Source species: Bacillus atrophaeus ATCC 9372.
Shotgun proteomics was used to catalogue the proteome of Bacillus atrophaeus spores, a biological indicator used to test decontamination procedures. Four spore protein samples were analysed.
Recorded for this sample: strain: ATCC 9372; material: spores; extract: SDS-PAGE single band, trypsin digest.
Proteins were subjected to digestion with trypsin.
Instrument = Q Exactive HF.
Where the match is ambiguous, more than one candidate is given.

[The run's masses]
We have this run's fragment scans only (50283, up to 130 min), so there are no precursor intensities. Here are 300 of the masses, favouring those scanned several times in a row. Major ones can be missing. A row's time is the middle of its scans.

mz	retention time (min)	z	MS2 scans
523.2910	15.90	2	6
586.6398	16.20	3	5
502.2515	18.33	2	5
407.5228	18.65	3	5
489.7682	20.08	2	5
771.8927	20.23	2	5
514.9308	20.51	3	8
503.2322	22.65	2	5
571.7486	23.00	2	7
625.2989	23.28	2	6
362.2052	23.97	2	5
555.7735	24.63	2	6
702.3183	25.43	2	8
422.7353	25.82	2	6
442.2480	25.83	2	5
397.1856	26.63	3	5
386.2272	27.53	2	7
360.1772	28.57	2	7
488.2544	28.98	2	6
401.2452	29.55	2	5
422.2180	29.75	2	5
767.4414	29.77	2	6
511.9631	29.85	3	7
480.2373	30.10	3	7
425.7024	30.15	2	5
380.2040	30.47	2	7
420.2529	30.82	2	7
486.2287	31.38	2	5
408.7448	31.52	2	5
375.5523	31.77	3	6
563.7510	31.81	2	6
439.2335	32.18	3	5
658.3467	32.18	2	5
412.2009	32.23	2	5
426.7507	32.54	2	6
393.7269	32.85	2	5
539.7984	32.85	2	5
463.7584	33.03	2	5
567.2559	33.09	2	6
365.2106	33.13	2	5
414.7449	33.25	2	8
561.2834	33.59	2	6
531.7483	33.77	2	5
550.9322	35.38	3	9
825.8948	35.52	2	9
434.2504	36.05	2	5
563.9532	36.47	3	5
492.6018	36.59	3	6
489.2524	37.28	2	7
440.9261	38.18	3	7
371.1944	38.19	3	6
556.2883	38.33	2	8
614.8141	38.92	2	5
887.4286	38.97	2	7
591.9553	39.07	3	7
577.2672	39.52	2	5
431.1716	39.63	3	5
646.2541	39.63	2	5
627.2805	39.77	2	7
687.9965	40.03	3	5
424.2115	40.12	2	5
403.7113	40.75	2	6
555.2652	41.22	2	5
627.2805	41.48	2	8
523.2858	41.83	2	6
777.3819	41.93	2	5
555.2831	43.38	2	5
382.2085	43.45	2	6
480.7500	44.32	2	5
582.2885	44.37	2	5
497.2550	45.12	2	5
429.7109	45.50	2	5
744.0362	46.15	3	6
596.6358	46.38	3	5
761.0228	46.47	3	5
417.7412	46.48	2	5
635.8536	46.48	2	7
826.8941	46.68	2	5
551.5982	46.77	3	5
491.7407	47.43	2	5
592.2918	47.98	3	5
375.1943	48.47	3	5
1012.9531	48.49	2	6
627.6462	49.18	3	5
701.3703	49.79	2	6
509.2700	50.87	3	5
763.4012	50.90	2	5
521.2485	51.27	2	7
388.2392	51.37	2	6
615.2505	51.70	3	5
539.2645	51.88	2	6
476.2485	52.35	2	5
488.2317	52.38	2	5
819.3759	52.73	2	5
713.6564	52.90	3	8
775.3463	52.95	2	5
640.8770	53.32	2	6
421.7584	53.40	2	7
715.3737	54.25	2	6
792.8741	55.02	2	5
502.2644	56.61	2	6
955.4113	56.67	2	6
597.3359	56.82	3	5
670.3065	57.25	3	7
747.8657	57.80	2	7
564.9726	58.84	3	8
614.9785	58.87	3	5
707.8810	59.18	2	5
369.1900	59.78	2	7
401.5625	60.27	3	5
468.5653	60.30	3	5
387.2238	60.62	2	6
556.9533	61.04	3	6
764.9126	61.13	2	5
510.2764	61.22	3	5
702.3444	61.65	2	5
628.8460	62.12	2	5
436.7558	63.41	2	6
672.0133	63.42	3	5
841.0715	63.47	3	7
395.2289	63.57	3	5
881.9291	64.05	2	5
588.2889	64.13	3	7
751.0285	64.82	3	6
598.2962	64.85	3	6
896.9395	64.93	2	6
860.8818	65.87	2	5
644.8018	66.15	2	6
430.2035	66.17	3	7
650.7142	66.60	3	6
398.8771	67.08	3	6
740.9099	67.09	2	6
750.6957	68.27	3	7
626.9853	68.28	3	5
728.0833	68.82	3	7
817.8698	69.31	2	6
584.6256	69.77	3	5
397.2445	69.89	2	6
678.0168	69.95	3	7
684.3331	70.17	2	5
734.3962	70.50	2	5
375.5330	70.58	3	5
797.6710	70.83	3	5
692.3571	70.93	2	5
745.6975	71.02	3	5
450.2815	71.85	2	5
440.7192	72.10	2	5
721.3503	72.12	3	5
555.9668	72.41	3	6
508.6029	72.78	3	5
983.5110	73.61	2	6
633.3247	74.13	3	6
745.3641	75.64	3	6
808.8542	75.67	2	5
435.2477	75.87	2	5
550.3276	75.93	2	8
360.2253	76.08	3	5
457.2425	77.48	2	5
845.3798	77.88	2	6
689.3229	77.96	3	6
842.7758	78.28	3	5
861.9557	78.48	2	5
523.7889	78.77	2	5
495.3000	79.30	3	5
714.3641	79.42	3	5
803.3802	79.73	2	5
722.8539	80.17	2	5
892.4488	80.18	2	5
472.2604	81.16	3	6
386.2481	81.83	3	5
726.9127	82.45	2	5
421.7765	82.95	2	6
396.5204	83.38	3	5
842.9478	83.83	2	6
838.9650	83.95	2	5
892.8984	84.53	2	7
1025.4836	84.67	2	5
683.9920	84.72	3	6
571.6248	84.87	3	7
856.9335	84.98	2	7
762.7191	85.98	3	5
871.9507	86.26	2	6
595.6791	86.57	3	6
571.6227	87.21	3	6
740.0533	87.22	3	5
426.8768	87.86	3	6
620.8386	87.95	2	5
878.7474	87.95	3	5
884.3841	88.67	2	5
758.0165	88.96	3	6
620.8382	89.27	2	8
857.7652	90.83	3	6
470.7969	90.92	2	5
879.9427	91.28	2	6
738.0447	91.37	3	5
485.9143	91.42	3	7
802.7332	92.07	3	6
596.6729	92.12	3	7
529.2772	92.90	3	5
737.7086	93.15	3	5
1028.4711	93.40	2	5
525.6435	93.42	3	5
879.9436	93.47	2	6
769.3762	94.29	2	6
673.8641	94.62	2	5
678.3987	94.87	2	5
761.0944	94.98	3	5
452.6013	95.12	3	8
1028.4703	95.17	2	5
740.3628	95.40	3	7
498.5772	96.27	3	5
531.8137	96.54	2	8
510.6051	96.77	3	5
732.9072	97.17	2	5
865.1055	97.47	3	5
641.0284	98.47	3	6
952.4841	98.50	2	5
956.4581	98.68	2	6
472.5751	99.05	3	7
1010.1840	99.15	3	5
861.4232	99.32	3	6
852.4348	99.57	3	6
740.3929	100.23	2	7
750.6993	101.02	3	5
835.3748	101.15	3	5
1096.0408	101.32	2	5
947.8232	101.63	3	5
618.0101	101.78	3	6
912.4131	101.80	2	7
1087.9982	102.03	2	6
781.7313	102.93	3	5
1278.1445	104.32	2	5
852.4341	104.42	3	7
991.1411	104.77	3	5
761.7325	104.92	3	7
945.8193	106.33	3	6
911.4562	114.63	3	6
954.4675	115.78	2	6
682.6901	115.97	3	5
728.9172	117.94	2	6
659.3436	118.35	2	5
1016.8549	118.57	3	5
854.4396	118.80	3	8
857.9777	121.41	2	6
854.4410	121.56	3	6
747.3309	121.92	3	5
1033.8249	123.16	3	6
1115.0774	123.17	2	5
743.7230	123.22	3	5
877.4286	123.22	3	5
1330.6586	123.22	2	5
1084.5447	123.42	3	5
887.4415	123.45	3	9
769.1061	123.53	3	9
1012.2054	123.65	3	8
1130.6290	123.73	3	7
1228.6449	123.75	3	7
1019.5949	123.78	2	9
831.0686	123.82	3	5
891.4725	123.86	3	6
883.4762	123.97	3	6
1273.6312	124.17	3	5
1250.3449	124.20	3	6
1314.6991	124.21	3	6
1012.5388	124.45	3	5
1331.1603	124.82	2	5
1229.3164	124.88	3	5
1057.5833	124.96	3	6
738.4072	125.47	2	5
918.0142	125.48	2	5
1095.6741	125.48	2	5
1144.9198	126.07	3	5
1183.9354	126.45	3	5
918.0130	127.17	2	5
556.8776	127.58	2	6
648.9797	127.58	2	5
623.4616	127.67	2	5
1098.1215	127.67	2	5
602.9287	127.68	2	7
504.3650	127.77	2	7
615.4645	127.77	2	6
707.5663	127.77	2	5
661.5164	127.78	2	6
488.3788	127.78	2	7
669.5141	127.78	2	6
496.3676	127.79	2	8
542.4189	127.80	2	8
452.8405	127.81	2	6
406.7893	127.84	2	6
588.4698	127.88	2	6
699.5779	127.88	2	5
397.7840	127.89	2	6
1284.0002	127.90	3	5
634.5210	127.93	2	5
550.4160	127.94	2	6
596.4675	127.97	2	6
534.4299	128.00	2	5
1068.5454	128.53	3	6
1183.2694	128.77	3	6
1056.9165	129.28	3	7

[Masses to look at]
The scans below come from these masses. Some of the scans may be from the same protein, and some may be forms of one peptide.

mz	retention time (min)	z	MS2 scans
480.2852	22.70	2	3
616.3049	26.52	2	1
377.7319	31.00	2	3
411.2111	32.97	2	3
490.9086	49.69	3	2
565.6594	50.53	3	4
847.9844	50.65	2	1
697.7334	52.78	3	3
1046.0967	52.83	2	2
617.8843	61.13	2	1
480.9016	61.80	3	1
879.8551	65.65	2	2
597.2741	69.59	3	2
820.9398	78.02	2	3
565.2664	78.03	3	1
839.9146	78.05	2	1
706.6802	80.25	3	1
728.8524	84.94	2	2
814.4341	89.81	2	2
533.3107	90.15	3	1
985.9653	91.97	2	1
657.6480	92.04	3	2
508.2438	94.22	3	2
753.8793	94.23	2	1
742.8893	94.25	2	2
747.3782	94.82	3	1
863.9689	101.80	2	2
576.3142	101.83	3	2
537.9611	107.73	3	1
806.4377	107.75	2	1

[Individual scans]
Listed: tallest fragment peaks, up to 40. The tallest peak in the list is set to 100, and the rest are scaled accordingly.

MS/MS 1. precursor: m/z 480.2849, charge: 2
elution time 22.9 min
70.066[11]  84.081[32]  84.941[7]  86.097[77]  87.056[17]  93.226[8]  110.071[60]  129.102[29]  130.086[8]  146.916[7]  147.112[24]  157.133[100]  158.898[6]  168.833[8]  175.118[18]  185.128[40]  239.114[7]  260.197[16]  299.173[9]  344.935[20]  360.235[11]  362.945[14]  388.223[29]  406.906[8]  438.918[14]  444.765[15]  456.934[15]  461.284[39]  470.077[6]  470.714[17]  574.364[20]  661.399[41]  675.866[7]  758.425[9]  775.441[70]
Match: ALNSLTGKR
Reliability: secure, 99%
Not ruled out: nothing close
Peaks accounted for:
mz,ion
84.08,K-NH3 immonium
86.10,L/I immonium
87.06,N immonium
157.13,a2
175.12,y1
185.13,b2
299.17,b3
360.24,y3
388.22,y7^2
444.77,y8^2
461.28,y4
574.36,y5
661.40,y6
775.44,y7

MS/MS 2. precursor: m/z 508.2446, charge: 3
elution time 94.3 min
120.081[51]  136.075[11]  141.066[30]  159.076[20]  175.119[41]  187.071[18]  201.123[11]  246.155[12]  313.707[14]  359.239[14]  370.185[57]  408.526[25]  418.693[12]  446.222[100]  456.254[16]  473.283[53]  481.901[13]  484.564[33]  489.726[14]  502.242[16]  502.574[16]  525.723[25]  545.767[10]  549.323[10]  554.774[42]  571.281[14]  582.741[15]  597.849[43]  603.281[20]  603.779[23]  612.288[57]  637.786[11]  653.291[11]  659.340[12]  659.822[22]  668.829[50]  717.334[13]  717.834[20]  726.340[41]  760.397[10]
Match: ADLDAQLVADNIAR with a calcium ion in place of two protons (+37.947 Da); the site is not settled
Reliability: probable, 90%
Not ruled out: nothing close
Peaks accounted for:
mz,ion
159.08,a2
175.12,y1
187.07,b2
246.16,y2
359.24,y3
408.53,y11^3
446.22,y12^3
456.25,y4-NH3
473.28,y4
484.56,y13^3
502.24,p-H2O^3
502.57,p-NH3^3
571.28,y5-NH3
603.28,y11-H2O^2
603.78,y11-NH3^2
612.29,y11^2
659.34,y6
659.82,y12-H2O^2
668.83,y12^2
717.33,y13-H2O^2
717.83,y13-NH3^2
726.34,y13^2

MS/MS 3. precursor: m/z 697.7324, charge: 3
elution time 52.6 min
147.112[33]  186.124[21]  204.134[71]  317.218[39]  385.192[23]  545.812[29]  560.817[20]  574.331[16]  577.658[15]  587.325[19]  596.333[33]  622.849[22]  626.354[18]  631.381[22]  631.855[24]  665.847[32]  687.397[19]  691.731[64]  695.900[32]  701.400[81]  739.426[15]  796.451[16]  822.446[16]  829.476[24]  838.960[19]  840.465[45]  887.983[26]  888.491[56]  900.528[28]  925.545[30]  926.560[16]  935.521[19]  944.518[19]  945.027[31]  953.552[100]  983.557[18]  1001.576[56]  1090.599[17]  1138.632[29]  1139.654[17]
Match: AANRVNITIHTAKPGMVIGK
Reliability: secure, 99%
Not ruled out: nothing close
Peaks accounted for:
mz,ion
147.11,y1
186.12,y2-H2O
204.13,y2
317.22,y3
385.19,int(PGMV)
545.81,b10^2
560.82,y11-H2O^2
587.33,y6-NH3
596.33,b11^2
622.85,b12-H2O^2
626.35,y12^2
631.86,b12^2
687.40,b13-NH3^2
691.73,p-H2O^3
695.90,b13^2
701.40,y7
739.43,b7
822.45,b8-H2O
840.47,b8
887.98,b17^2
900.53,y9
935.52,b18-H2O^2
944.52,b18^2
945.03,b18^2 M+1
953.55,b9
983.56,y10-H2O
1001.58,y10
1090.60,b10
1138.63,y11

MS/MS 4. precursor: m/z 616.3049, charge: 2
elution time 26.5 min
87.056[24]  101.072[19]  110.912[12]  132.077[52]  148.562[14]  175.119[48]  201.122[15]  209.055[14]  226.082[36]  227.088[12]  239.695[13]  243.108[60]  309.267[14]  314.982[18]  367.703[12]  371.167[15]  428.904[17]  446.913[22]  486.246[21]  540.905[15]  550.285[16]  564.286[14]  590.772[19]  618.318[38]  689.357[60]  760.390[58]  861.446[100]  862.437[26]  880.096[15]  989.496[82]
Match: NQQTAASNLER
Reliability: secure, 99%
Not ruled out: nothing close
Peaks accounted for:
mz,ion
87.06,a1
101.07,Q immonium
175.12,y1
226.08,b2-NH3
227.09,b2-NH3 M+1
243.11,b2
371.17,b3
486.25,y9-H2O^2
550.29,y10-H2O^2
618.32,y5
689.36,y6
760.39,y7
861.45,y8
989.50,y9

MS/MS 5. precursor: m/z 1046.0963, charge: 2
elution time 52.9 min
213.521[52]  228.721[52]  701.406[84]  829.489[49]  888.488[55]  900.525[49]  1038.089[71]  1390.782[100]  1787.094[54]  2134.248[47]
Match: AANRVNITIHTAKPGMVIGK
Reliability: uncertain, 60%
Not ruled out: nothing close
Peaks accounted for:
mz,ion
701.41,y7
829.49,y8
900.53,y9
1390.78,b13

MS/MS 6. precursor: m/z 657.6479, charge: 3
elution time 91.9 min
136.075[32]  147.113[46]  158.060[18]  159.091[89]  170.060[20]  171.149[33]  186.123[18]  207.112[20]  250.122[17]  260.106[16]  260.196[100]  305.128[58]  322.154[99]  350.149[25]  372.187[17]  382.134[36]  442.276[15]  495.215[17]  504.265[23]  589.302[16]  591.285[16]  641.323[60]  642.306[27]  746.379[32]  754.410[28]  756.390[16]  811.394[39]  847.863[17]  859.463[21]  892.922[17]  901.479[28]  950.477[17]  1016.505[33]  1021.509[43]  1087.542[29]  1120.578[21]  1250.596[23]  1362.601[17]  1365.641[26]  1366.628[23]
Match: WYAGKDYADFLHEDLK
Reliability: secure, 99%
Not ruled out: nothing close
Peaks accounted for:
mz,ion
136.08,Y immonium
147.11,y1
159.09,W immonium
186.12,int(GK)
260.20,y2
322.15,a2
350.15,b2
372.19,int(AGKD)
382.13,int(HED)
495.22,int(LHED)
504.27,y4
641.32,y5
754.41,y6
811.39,y14^2
847.86,b14-NH3^2
892.92,y15^2
901.48,y7
1016.51,y8
1087.54,y9
1250.60,y10
1365.64,y11

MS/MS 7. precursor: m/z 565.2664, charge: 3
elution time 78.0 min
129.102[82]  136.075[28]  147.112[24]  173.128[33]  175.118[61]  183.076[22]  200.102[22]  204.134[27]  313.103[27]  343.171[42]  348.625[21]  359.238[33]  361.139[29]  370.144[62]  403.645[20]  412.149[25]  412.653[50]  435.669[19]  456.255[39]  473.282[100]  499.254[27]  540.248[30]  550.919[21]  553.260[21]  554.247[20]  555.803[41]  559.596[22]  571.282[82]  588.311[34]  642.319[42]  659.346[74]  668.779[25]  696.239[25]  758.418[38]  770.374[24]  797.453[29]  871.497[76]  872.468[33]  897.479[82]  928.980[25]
Compared with scan 2, this peptide measures about 171.07 Da heavier. Recurring here: scan 2's y1, y3, y4 and y6.
Match: RADLDAQLVADNIAR with an iron(III) ion in place of three protons (+52.911 Da) (unlocalised)
Reliability: probable, 90%
Not ruled out: nothing close
Peaks accounted for:
mz,ion
175.12,y1
200.10,int(AQ)
343.17,b3
359.24,y3
412.15,b7^2
456.26,b4
473.28,y4
571.28,y5-NH3
588.31,y5
642.32,y6-NH3
659.35,y6
758.42,y7
871.50,y8

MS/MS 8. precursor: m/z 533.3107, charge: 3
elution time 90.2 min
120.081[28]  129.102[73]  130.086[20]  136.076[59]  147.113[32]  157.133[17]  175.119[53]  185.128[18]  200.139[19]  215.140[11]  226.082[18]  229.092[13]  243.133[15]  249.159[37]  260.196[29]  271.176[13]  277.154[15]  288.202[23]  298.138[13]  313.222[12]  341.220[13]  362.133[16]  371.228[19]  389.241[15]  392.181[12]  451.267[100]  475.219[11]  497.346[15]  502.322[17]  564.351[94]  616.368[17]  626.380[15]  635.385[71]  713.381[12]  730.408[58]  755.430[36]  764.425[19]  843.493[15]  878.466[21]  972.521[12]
Match: AKIALEELNNIELK
Reliability: secure, 99%
Not ruled out: nothing close
Peaks accounted for:
mz,ion
129.10,y1-H2O
130.09,y1-NH3
147.11,y1
200.14,b2
260.20,y2
313.22,b3
371.23,y3-H2O
389.24,y3
497.35,b5
502.32,y4
616.37,y5
626.38,b6
713.38,y6-NH3
730.41,y6
755.43,b7
843.49,y7
Probable second peptide in the scan: IYDTVENEAIYIR/3 at m/z 533.61, with y1 175.12, b2 277.15, y2 288.20, b3 392.18, y3 451.27, y4 564.35, y5 635.39, y6 764.43, y7 878.47

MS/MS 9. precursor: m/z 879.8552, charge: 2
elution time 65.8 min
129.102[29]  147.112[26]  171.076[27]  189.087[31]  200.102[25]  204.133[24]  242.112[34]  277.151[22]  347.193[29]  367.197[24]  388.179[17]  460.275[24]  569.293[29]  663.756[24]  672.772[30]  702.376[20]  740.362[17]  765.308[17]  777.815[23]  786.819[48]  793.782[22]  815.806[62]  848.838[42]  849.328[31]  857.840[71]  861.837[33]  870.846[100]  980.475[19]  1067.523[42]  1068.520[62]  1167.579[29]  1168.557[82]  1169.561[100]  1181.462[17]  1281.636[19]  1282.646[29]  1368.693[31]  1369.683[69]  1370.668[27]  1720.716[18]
Match: ADIDYATSEADTTYGK, carrying a calcium ion in place of two protons (+37.947 Da) at an undetermined site
Reliability: uncertain, 40%
Not ruled out: nothing close
Peaks accounted for:
mz,ion
129.10,y1-H2O
147.11,y1
204.13,y2
367.20,y3
569.29,y5
663.76,y12-H2O^2
672.77,y12^2
777.82,y14-H2O^2
786.82,y14^2
870.85,p-H2O^2
1181.46,y11

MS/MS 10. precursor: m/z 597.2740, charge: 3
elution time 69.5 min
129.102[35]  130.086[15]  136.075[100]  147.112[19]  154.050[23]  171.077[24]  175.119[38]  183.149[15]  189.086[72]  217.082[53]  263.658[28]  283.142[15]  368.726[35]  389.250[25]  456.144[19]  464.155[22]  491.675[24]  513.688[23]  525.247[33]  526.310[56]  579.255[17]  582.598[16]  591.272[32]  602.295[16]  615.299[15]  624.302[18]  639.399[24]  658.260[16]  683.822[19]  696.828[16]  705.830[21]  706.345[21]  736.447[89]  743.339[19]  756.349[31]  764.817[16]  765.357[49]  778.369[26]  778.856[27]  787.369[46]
Match: SEYYSEGTVPLHTLR and a calcium ion in place of two protons (+37.947 Da), position not fixed by the fragments
Reliability: probable, 90%
Not ruled out: nothing close
Peaks accounted for:
mz,ion
136.08,Y immonium
175.12,y1
189.09,a2
217.08,b2
263.66,y4^2
368.73,y6^2
389.25,y3
525.25,y13^3
526.31,y4
591.27,p-H2O^3
615.30,y11-H2O^2
624.30,y11^2
639.40,y5
696.83,y12-H2O^2
736.45,y6
778.37,y13-H2O^2
778.86,y13-NH3^2
787.37,y13^2

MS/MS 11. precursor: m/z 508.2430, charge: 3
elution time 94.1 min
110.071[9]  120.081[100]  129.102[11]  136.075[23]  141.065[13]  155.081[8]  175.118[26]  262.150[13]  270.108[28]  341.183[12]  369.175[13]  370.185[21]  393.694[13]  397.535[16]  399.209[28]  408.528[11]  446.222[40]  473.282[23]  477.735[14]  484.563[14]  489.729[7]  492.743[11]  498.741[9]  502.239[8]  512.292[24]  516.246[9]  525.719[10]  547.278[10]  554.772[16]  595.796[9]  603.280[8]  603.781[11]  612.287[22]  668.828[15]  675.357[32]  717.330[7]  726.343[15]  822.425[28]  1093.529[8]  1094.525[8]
Match: ADLDAQLVADNIAR plus a calcium ion in place of two protons (+37.947 Da), site not determined
Reliability: uncertain, 40%
Not ruled out: nothing close
Peaks accounted for:
mz,ion
175.12,y1
408.53,y11^3
446.22,y8-H2O^2
473.28,y4
484.56,y13^3
502.24,p-H2O^3
554.77,y10^2
603.28,y11-H2O^2
603.78,y11-H2O^2 M+1
612.29,y11^2
668.83,y12^2
717.33,y13-H2O^2
726.34,y13^2

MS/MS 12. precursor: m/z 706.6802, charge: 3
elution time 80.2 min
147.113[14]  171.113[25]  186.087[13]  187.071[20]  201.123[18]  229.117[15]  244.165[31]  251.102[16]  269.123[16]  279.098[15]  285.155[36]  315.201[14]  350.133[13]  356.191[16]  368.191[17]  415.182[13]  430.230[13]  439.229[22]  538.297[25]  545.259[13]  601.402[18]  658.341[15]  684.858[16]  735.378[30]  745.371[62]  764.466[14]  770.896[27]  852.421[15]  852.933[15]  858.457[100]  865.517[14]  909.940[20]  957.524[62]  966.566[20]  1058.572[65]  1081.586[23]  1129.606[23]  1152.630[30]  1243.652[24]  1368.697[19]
Match: ADIDYATSEADTTYGKLGVK
Reliability: secure, 99%
Not ruled out: nothing close
Peaks accounted for:
mz,ion
147.11,y1
187.07,b2
350.13,int(DYA)
415.18,b4
601.40,y6
684.86,y13^2
735.38,y14^2
764.47,y7
770.90,y15^2
852.42,y16^2
865.52,y8
909.94,y17^2
966.57,y9
1081.59,y10
1152.63,y11
1368.70,y13
Probable second peptide in the scan: AVNATVISLDDAPK/2 at m/z 707.38, with b2 171.11, y2 244.17, b3 285.16, y3 315.20, b4 356.19, y4 430.23, y5 545.26, y6 658.34, y7 745.37, y8 858.46, y9 957.52, y10 1058.57, y11 1129.61, y12 1243.65

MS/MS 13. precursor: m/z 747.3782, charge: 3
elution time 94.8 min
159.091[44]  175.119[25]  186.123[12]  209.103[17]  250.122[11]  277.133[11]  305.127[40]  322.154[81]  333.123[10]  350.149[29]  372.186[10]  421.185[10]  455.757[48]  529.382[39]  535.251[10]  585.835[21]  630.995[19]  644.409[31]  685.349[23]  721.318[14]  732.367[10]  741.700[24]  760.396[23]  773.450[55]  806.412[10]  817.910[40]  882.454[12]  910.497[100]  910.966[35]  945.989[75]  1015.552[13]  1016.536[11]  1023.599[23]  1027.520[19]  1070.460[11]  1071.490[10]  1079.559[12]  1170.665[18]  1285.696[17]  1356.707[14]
Against scan 6, this peptide measures about 269.19 Da heavier. The peaks in common include that scan's b2. Moved by the same mass: scan 6's y2 to 529.38 (y4 here), y4 to 773.45 (y6 here), y6 to 1023.60 (y8 here), y7 to 1170.67 (y9 here), y8 to 1285.70 (y10 here).
Match: WYAGKDYADFLHEDLKIR
Reliability: secure, 99%
Not ruled out: nothing close
Peaks accounted for:
mz,ion
159.09,W immonium
175.12,y1
186.12,int(GK)
322.15,a2
350.15,b2
372.19,int(AGKD)
421.19,b3
455.76,y7^2
529.38,y4
585.84,y9^2
631.00,y16^3
644.41,y5
685.35,y17^3
741.70,p-NH3^3
760.40,y12^2
773.45,y6
817.91,y13^2
945.99,y16^2
1023.60,y8
1027.52,y17^2
1070.46,b9
1170.67,y9
1285.70,y10

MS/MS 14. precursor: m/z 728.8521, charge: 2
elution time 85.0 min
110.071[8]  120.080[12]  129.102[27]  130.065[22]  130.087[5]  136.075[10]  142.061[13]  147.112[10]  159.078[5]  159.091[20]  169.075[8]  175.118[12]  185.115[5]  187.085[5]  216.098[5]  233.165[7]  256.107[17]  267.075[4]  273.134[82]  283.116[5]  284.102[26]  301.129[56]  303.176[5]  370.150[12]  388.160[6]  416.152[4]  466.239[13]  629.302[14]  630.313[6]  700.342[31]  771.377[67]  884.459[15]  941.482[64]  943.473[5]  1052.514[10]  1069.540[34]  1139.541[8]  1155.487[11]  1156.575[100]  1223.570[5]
Match: NWSQGIAAYYQR
Reliability: secure, 99%
Not ruled out: nothing close
Peaks accounted for:
mz,ion
136.08,Y immonium
159.09,W immonium
175.12,y1
216.10,int(SQ)
273.13,a2
283.12,b2-H2O
284.10,b2-NH3
301.13,b2
303.18,y2
370.15,b3-H2O
388.16,b3
466.24,y3
629.30,y4
700.34,y5
771.38,y6
884.46,y7
941.48,y8
1052.51,y9-NH3
1069.54,y9
1139.54,y10-NH3
1156.58,y10

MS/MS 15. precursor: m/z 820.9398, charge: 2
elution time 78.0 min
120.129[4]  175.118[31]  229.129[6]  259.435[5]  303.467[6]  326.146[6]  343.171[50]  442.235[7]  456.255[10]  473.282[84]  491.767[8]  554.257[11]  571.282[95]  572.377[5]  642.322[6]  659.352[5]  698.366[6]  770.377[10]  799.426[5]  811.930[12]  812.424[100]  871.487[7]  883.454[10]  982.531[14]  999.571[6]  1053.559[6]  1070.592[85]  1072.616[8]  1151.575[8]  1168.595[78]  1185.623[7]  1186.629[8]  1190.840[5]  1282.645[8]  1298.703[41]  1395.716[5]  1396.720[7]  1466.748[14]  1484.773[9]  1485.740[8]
Against scan 7, the neutral mass is about 52.91 Da lighter. The peaks in common include that scan's b3, b4, y1, y4, y6 and y8.
Match: RADLDAQLVADNIAR
Reliability: secure, 99%
Not ruled out: nothing close
Peaks accounted for:
mz,ion
175.12,y1
229.13,y2-NH3
326.15,b3-NH3
343.17,b3
442.24,b8^2
456.26,b4
473.28,y4
491.77,b9^2
554.26,b5-NH3
571.28,b5
642.32,b6
659.35,y6
698.37,b13^2
770.38,b7
811.93,p-H2O^2
812.42,p-NH3^2
871.49,y8
883.45,b8
982.53,b9
999.57,y9
1053.56,b10
1070.59,y10
1151.58,b11-NH3
1168.60,b11
1185.62,y11
1186.63,y11 M+1
1282.65,b12
1298.70,y12
1395.72,b13
1396.72,y13-NH3
1466.75,b14
1484.77,y14

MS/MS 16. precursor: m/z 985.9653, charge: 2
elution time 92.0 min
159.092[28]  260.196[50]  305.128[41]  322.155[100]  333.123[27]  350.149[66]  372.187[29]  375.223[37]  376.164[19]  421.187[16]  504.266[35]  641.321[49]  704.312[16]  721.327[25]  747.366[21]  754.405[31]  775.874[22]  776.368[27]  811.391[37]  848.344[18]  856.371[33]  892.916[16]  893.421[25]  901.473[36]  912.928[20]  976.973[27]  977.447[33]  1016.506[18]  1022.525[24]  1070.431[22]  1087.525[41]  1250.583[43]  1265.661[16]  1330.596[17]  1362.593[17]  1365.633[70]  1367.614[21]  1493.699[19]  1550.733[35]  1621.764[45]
The same neutral mass as scan 6, in a different charge state and at about the same time. Shared peaks include scan 6's y6, y7, y8, y9, y10, y11, y14^2 and y15^2.
Match: WYAGKDYADFLHEDLK
Reliability: secure, 99%
Not ruled out: nothing close
Peaks accounted for:
mz,ion
159.09,W immonium
260.20,y2
322.16,a2
350.15,b2
372.19,int(AGKD)
375.22,y3
421.19,b3
504.27,y4
641.32,y5
704.31,b6-NH3
721.33,b6
747.37,y12^2
754.41,y6
775.87,y13^2
811.39,y14^2
856.37,b14^2
892.92,y15^2
893.42,y15^2 M+1
901.47,y7
912.93,b15^2
976.97,p-H2O^2
977.45,p-NH3^2
1016.51,y8
1070.43,b9
1087.53,y9
1250.58,y10
1330.60,b11
1365.63,y11
1493.70,y12
1550.73,y13
1621.76,y14

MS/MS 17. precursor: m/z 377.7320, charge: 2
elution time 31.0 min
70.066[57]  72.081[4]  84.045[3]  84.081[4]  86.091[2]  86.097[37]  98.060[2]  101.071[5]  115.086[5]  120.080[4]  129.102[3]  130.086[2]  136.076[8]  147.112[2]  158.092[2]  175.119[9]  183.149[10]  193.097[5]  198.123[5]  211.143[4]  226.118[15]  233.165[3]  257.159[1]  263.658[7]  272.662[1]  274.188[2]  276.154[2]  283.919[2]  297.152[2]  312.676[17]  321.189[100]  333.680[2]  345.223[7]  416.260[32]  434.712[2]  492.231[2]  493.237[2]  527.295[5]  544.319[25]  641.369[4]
Match: LPQAAVR
Reliability: secure, 99%
Not ruled out: nothing close
Peaks accounted for:
mz,ion
70.07,P immonium
72.08,V immonium
84.05,Q-NH3 immonium
86.10,L/I immonium
101.07,Q immonium
158.09,y1-NH3
175.12,y1
183.15,a2
198.12,int(PQ-CO)
211.14,b2
226.12,int(PQ)
257.16,y2-NH3
272.66,y5^2
274.19,y2
297.15,int(PQA)
312.68,y6-NH3^2
321.19,y6^2
345.22,y3
416.26,y4
527.30,y5-NH3
544.32,y5
641.37,y6

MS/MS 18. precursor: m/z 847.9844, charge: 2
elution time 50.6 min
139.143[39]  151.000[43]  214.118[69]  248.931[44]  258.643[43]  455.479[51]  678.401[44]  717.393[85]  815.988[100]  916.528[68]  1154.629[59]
Match: VNITIHTAKPGM[Oxidation]VIGK
Reliability: probable, 90%
Not ruled out: nothing close
Peaks accounted for:
mz,ion
214.12,b2
678.40,b6
717.39,y7
815.99,p-CH4SO^2
916.53,y9
1154.63,y11

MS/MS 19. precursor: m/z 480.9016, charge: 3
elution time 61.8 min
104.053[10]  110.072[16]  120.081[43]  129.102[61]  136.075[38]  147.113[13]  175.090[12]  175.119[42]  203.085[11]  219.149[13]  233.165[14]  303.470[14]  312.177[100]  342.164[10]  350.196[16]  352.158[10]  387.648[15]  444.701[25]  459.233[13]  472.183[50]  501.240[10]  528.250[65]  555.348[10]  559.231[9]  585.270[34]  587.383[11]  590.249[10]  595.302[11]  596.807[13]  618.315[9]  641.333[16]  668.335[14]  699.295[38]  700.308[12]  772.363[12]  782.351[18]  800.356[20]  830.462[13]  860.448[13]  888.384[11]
Match: M[Oxidation]NE[Dehydrated]VLNTLTDHR
Reliability: probable, 85%
Not ruled out: nothing close
Peaks accounted for:
mz,ion
104.05,M immonium
110.07,H immonium
175.12,y1
312.18,y2
472.18,b4
528.25,y4
585.27,b5
641.33,y5
772.36,a7
782.35,b7-H2O
800.36,b7

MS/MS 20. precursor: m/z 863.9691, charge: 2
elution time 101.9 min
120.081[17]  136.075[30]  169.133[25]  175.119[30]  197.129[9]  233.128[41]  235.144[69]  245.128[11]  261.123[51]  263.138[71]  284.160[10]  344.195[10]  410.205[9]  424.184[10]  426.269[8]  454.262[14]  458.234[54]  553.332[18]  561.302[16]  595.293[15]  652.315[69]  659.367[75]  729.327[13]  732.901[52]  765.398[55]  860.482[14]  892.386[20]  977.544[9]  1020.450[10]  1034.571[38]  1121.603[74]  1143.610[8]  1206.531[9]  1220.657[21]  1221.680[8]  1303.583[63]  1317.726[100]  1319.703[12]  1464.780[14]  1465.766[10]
Match: YVFPVSGLVIGHPADR
Reliability: secure, 99%
Not ruled out: nothing close
Peaks accounted for:
mz,ion
120.08,F immonium
136.08,Y immonium
169.13,int(PV-CO)
175.12,y1
197.13,int(PV)
235.14,a2
245.13,b2-H2O
263.14,b2
284.16,int(PVS)
344.20,int(VFP)
410.21,b3
454.26,int(PVSGL)
458.23,y4
553.33,int(PVSGLV)
561.30,y11^2
595.29,y5
652.32,y6
659.37,y13^2
732.90,y14^2
765.40,y7
977.54,y9
1034.57,y10
1121.60,y11
1220.66,y12
1317.73,y13
1464.78,y14

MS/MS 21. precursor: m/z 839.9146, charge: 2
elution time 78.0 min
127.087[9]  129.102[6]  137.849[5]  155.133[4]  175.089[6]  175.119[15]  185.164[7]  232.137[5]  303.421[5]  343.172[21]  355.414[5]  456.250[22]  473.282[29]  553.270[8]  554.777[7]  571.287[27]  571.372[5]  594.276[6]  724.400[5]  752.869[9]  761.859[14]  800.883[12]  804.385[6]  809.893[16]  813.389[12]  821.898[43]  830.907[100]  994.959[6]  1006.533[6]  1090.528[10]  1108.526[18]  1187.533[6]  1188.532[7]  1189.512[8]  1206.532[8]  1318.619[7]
Match: RADLDAQLVADNIAR plus a calcium ion in place of two protons (+37.947 Da), site not determined
Reliability: uncertain, 40%
Not ruled out: nothing close
Peaks accounted for:
mz,ion
175.12,y1
343.17,b3
456.25,b4
473.28,y4
553.27,b5-H2O
554.78,y10^2
571.29,b5
752.87,b14^2
761.86,y14^2
830.91,p-H2O^2
1090.53,y10-H2O
1108.53,y10
1188.53,b11-H2O
1189.51,b11-NH3
1206.53,b11
1318.62,y12-H2O

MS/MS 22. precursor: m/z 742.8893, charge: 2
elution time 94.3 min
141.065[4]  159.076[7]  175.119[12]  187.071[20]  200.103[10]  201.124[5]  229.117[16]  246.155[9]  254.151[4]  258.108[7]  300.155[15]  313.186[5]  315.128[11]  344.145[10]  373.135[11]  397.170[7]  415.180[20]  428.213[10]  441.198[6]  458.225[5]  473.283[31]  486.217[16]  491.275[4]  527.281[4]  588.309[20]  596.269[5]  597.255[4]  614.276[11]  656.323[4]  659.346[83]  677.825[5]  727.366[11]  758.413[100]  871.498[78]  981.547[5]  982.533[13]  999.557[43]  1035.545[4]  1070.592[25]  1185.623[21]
Relative to scan 2, the neutral mass is about 37.95 Da lighter. Recurring here: that scan's b2, y1, y2, y4 and y6.
Match: ADLDAQLVADNIAR
Reliability: secure, 99%
Not ruled out: nothing close
Peaks accounted for:
mz,ion
159.08,a2
175.12,y1
187.07,b2
200.10,int(AQ)
201.12,int(DL-CO)
229.12,int(DL)
246.16,y2
300.16,b3
313.19,int(AQL)
315.13,int(DAQ)
344.15,int(DLD)
397.17,b4-H2O
415.18,b4
428.21,int(LDAQ)
458.23,a5
473.28,y4
486.22,b5
491.28,y9-H2O^2
527.28,y10-NH3^2
588.31,y5
596.27,b6-H2O
597.26,b6-NH3
614.28,b6
659.35,y6
727.37,b7
758.41,y7
871.50,y8
981.55,y9-H2O
982.53,y9-NH3
999.56,y9
1070.59,y10
1185.62,y11

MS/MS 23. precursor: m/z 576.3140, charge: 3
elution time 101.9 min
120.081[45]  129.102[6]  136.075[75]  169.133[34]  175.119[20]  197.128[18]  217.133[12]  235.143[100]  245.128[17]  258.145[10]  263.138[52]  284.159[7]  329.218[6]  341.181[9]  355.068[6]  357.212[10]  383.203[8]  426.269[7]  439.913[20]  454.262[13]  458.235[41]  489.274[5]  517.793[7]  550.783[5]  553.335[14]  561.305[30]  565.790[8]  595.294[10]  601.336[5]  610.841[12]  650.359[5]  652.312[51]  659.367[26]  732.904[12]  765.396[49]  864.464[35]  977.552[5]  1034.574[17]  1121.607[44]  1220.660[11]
The same neutral mass as scan 20, in a different charge state and at about the same time. The peaks in common include scan 20's y7, y9, y10, y11, y11^2, y12, y13^2 and y14^2.
Match: YVFPVSGLVIGHPADR
Reliability: secure, 99%
Not ruled out: nothing close
Peaks accounted for:
mz,ion
120.08,F immonium
136.08,Y immonium
169.13,int(PV-CO)
175.12,y1
197.13,int(PV)
235.14,a2
245.13,b2-H2O
258.15,int(SGL)
263.14,b2
284.16,int(PVS)
341.18,int(PVSG)
357.21,int(VSGL)
383.20,y7^2
439.91,y13^3
454.26,int(PVSGL)
458.24,y4
489.27,y9^2
517.79,y10^2
553.34,int(PVSGLV)
561.31,y11^2
595.29,y5
610.84,y12^2
650.36,y13-H2O^2
652.31,y6
659.37,y13^2
732.90,y14^2
765.40,y7
864.46,y8
977.55,y9
1034.57,y10
1121.61,y11
1220.66,y12

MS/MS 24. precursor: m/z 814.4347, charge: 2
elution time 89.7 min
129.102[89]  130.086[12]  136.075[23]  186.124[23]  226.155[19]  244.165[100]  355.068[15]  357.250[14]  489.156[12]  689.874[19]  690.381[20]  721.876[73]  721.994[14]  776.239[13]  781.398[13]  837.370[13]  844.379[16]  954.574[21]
Match: GKPDEM[Oxidation]IELLELPK
Reliability: probable, 90%
Not ruled out: nothing close
Peaks accounted for:
mz,ion
129.10,y1-H2O
130.09,y1-NH3
186.12,b2
226.16,y2-H2O
244.17,y2
357.25,y3
689.87,y12-CH4SO^2
690.38,y12-CH4SO^2 M+1
721.88,y12^2
954.57,y8

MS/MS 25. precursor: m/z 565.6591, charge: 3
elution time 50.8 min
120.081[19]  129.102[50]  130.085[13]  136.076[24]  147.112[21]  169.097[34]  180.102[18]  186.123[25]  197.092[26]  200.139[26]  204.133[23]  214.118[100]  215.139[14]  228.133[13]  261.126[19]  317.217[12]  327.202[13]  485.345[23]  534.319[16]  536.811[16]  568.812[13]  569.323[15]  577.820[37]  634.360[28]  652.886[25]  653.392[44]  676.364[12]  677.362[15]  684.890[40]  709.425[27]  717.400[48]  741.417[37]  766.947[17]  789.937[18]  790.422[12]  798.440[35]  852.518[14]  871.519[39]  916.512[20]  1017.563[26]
Relative to scan 3, the neutral mass is about 396.22 Da lighter. The peaks in common include that scan's y1, y2 and y3.
Match: VNITIHTAKPGM[Oxidation]VIGK
Reliability: secure, 99%
Not ruled out: nothing close
Peaks accounted for:
mz,ion
129.10,y1-H2O
130.09,y1-NH3
147.11,y1
186.12,a2
197.09,b2-NH3
200.14,int(AK)
204.13,y2
214.12,b2
215.14,int(IT)
228.13,int(NI)
317.22,y3
327.20,b3
568.81,y11-H2O^2
577.82,y11^2
634.36,y12^2
652.89,y13-CH4SO^2
653.39,y7-CH4SO
676.36,y13-NH3^2
684.89,y13^2
709.43,y14-CH4SO^2
717.40,y7
741.42,y14^2
789.94,y15-NH3^2
798.44,y15^2
1017.56,y10

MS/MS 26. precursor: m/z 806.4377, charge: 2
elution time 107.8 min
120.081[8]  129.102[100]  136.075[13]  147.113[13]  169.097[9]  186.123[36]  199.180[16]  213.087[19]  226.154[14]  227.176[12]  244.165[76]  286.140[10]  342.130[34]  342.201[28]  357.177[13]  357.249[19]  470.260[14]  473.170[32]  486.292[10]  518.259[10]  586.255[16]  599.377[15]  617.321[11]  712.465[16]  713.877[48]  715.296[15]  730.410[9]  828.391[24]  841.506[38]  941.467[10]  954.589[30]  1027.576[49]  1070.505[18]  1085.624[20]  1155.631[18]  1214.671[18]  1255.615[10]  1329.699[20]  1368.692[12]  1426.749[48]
Compared with scan 24, the neutral mass is about 15.99 Da lighter. Shared peaks include scan 24's b2, y2, y3 and y8. Moved by the same mass, divided by the ion's charge: scan 24's y12^2 to 713.88.
Match: GKPDEMIELLELPK
Reliability: secure, 99%
Not ruled out: nothing close
Peaks accounted for:
mz,ion
129.10,y1-H2O
147.11,y1
169.10,b2-NH3
186.12,b2
213.09,int(PD)
226.15,y2-H2O
244.17,y2
342.13,int(PDE)
357.25,y3
473.17,int(PDEM)
486.29,y4
586.26,int(PDEMI)
599.38,y5
712.47,y6
713.88,y12^2
715.30,int(PDEMIE)
841.51,y7
954.59,y8
1085.62,y9
1214.67,y10
1255.62,b11
1329.70,y11
1368.69,b12
1426.75,y12
Probable second peptide in the scan: LLDLGAPSIIVQNEK/2 at m/z 805.46, with b2 227.18, b3 342.20, y4 518.26, y5 617.32, y6 730.41, y9 1027.58, y11 1155.63

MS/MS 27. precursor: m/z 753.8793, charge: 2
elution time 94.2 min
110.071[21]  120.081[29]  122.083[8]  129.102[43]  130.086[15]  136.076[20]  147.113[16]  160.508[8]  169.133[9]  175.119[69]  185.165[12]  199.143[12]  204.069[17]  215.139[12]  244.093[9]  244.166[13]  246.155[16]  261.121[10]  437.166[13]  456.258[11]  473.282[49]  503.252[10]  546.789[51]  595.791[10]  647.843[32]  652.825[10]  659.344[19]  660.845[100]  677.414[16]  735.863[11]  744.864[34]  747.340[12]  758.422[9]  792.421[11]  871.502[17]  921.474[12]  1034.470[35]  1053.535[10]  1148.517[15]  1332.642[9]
Relative to scan 22, this peptide measures about 21.98 Da heavier. Recurring here: scan 22's y1, y2, y4, y6, y7 and y8. Shifted by that mass: scan 22's b4 to 437.17.
Match: ADLDAQLVADNIAR + a sodium ion in place of a proton (+21.982 Da) (site open)
Reliability: probable, 90%
Not ruled out: nothing close
Peaks accounted for:
mz,ion
175.12,y1
246.16,y2
437.17,b4
456.26,y4-NH3
473.28,y4
659.34,y6
744.86,p-H2O^2
758.42,y7
871.50,y8
1034.47,b10
1148.52,b11
1332.64,b13

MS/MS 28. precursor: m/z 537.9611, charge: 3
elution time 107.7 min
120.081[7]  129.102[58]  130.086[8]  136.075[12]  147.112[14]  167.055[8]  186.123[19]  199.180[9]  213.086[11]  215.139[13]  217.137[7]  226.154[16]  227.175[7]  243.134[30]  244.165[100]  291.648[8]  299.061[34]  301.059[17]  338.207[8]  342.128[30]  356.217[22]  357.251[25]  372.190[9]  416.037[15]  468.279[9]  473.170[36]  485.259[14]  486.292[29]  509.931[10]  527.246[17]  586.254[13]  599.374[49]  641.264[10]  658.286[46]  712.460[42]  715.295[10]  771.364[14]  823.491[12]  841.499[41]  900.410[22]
Same neutral mass as scan 26, at another charge and at about the same time. Shared peaks include scan 26's b2, y1, y2, y3, y4, y5, y6 and y7.
Match: GKPDEMIELLELPK
Reliability: secure, 99%
Not ruled out: nothing close
Peaks accounted for:
mz,ion
129.10,y1-H2O
130.09,y1-NH3
147.11,y1
186.12,b2
199.18,int(LL-CO)
213.09,int(PD)
215.14,int(IE-CO)
226.15,y2-H2O
227.18,int(LL)
243.13,int(IE)
244.17,y2
338.21,int(IEL-H2O)
342.13,int(PDE)
356.22,int(IEL)
357.25,y3
468.28,y4-H2O
473.17,int(PDEM)
485.26,int(ELLE)
486.29,y4
527.25,b5
586.25,int(PDEMI)
599.37,y5
641.26,b6-NH3
658.29,b6
712.46,y6
715.30,int(PDEMIE)
771.36,b7
823.49,y7-H2O
841.50,y7
900.41,b8

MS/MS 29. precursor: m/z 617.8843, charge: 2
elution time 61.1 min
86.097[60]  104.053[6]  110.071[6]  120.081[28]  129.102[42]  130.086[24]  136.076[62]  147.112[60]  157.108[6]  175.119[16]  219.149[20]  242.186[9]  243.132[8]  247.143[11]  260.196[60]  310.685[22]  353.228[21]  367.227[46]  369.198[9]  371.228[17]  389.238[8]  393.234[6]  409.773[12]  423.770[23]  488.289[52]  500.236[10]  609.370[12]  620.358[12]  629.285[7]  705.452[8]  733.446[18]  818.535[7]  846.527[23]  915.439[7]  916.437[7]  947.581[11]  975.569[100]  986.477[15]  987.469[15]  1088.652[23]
Match: RVHINILEIK
Reliability: secure, 99%
Not ruled out: nothing close
Peaks accounted for:
mz,ion
86.10,L/I immonium
110.07,H immonium
129.10,y1-H2O
130.09,y1-NH3
147.11,y1
242.19,y2-H2O
243.13,int(LE)
260.20,y2
310.69,b5^2
367.23,b6^2
371.23,y3-H2O
389.24,y3
393.23,b3
423.77,b7^2
488.29,b8^2
609.37,p-NH3^2
620.36,b5
705.45,a6
733.45,b6
818.54,a7
846.53,b7
947.58,a8
975.57,b8
1088.65,b9

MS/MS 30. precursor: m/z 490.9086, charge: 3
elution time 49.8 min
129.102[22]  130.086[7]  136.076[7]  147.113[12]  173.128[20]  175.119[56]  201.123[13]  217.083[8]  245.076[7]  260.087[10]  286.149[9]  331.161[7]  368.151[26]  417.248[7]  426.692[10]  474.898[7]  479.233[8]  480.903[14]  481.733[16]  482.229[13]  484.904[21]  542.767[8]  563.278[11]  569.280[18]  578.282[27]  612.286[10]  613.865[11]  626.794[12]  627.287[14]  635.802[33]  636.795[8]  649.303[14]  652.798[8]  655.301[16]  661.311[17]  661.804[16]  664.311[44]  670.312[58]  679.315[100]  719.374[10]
Match: LSDASVSKVEIER and a calcium ion in place of two protons (+37.947 Da), position not fixed by the fragments
Reliability: probable, 90%
Not ruled out: nothing close
Peaks accounted for:
mz,ion
173.13,a2
175.12,y1
201.12,b2
286.15,y2-H2O
417.25,y3
484.90,p-H2O^3
542.77,y9^2
569.28,y10-H2O^2
578.28,y10^2
626.79,y11-H2O^2
627.29,y11-NH3^2
635.80,y11^2
670.31,y12-H2O^2
679.32,y12^2

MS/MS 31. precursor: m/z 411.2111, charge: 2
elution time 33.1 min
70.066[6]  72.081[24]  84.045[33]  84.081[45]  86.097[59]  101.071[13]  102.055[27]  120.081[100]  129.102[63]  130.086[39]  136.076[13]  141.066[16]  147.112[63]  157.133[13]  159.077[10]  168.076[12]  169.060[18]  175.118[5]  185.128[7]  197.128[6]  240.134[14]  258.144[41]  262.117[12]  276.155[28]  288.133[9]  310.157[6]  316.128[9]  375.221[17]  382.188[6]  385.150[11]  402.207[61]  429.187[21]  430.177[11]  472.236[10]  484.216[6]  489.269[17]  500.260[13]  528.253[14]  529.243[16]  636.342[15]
Match: QGFNVEK
Reliability: secure, 99%
Not ruled out: nothing close
Peaks accounted for:
mz,ion
72.08,V immonium
84.05,E-H2O immonium
84.08,K-NH3 immonium
101.07,a1
102.06,E immonium
120.08,F immonium
129.10,y1-H2O
130.09,y1-NH3
147.11,y1
168.08,b2-H2O
169.06,b2-NH3
258.14,y2-H2O
262.12,int(FN)
276.16,y2
310.16,y5-NH3^2
316.13,b3-NH3
375.22,y3
402.21,p-H2O^2
429.19,b4-H2O
430.18,b4-NH3
472.24,y4-NH3
489.27,y4
528.25,b5-H2O
529.24,b5-NH3
636.34,y5

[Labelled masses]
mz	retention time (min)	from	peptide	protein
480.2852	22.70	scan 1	ALNSLTGKR	rpsC
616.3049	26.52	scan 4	NQQTAASNLER	Isoprenyl transferase (A0ABN3ZA01)
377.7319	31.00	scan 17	LPQAAVR	NADPH-FMN oxidoreductase (Nitroreductase) (A0ABM5M4F0)
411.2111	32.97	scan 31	QGFNVEK	NADPH-FMN oxidoreductase (Nitroreductase) (A0ABM5M4F0)
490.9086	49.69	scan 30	LSDASVSKVEIER with a calcium ion in place of two protons (+37.947 Da); the site is not settled	rpsC
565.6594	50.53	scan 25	VNITIHTAKPGM[Oxidation]VIGK	rpsC
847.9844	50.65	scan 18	VNITIHTAKPGM[Oxidation]VIGK	rpsC
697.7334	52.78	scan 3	AANRVNITIHTAKPGMVIGK	rpsC
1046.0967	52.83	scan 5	AANRVNITIHTAKPGMVIGK (uncertain)	rpsC, if the peptide is right
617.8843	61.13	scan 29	RVHINILEIK	rpsC
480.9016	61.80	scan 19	M[Oxidation]NE[Dehydrated]VLNTLTDHR	NADPH-FMN oxidoreductase (Nitroreductase) (A0ABM5M4F0)
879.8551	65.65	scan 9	ADIDYATSEADTTYGK plus a calcium ion in place of two protons (+37.947 Da), site not determined (only a guess)	rpsC, if the peptide is right
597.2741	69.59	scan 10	SEYYSEGTVPLHTLR plus a calcium ion in place of two protons (+37.947 Da), site not determined	rpsC
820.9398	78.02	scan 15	RADLDAQLVADNIAR	rpsC
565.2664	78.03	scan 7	RADLDAQLVADNIAR, carrying an iron(III) ion in place of three protons (+52.911 Da) at an undetermined site	rpsC
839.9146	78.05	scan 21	RADLDAQLVADNIAR with a calcium ion in place of two protons (+37.947 Da); the site is not settled (only a guess)	rpsC, if the peptide is right
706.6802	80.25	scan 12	ADIDYATSEADTTYGKLGVK	rpsC
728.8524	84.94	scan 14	NWSQGIAAYYQR	NADPH-FMN oxidoreductase (Nitroreductase) (A0ABM5M4F0)
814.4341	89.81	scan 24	GKPDEM[Oxidation]IELLELPK	NADPH-FMN oxidoreductase (Nitroreductase) (A0ABM5M4F0)
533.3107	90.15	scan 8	AKIALEELNNIELK	NADPH-FMN oxidoreductase (Nitroreductase) (A0ABM5M4F0)
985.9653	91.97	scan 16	WYAGKDYADFLHEDLK	rpsC
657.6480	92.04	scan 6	WYAGKDYADFLHEDLK	rpsC
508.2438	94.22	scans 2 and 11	ADLDAQLVADNIAR with a calcium ion in place of two protons (+37.947 Da) (unlocalised)	rpsC
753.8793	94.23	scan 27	ADLDAQLVADNIAR and a sodium ion in place of a proton (+21.982 Da), position not fixed by the fragments	rpsC
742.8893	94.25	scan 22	ADLDAQLVADNIAR	rpsC
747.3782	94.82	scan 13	WYAGKDYADFLHEDLKIR	rpsC
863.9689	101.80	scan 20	YVFPVSGLVIGHPADR	NADPH-FMN oxidoreductase (Nitroreductase) (A0ABM5M4F0)
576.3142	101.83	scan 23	YVFPVSGLVIGHPADR	NADPH-FMN oxidoreductase (Nitroreductase) (A0ABM5M4F0)
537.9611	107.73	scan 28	GKPDEMIELLELPK	NADPH-FMN oxidoreductase (Nitroreductase) (A0ABM5M4F0)
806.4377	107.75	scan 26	GKPDEMIELLELPK	NADPH-FMN oxidoreductase (Nitroreductase) (A0ABM5M4F0)

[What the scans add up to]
- Scans 1, 2, 3, 6, 7, 10, 12, 13, 15, 16, 18, 22, 25, 27, 29 and 30: 11 peptides of Small ribosomal subunit protein uS3 (rpsC, A0ABM5M3U0). These scans cover residues 22-39, 46-78, 89-121 and 164-198 of its 218 residues. Scans 5, 9, 11 and 21 may belong here too.
- Scans 8, 14, 17, 19, 20, 23, 24, 26, 28 and 31: 7 peptides of NADPH-FMN oxidoreductase (Nitroreductase) (BATR1942_20640, A0ABM5M4F0). These scans cover residues 1-12, 86-99, 140-169, 176-182, 218-229 and 242-248 of its 248 residues.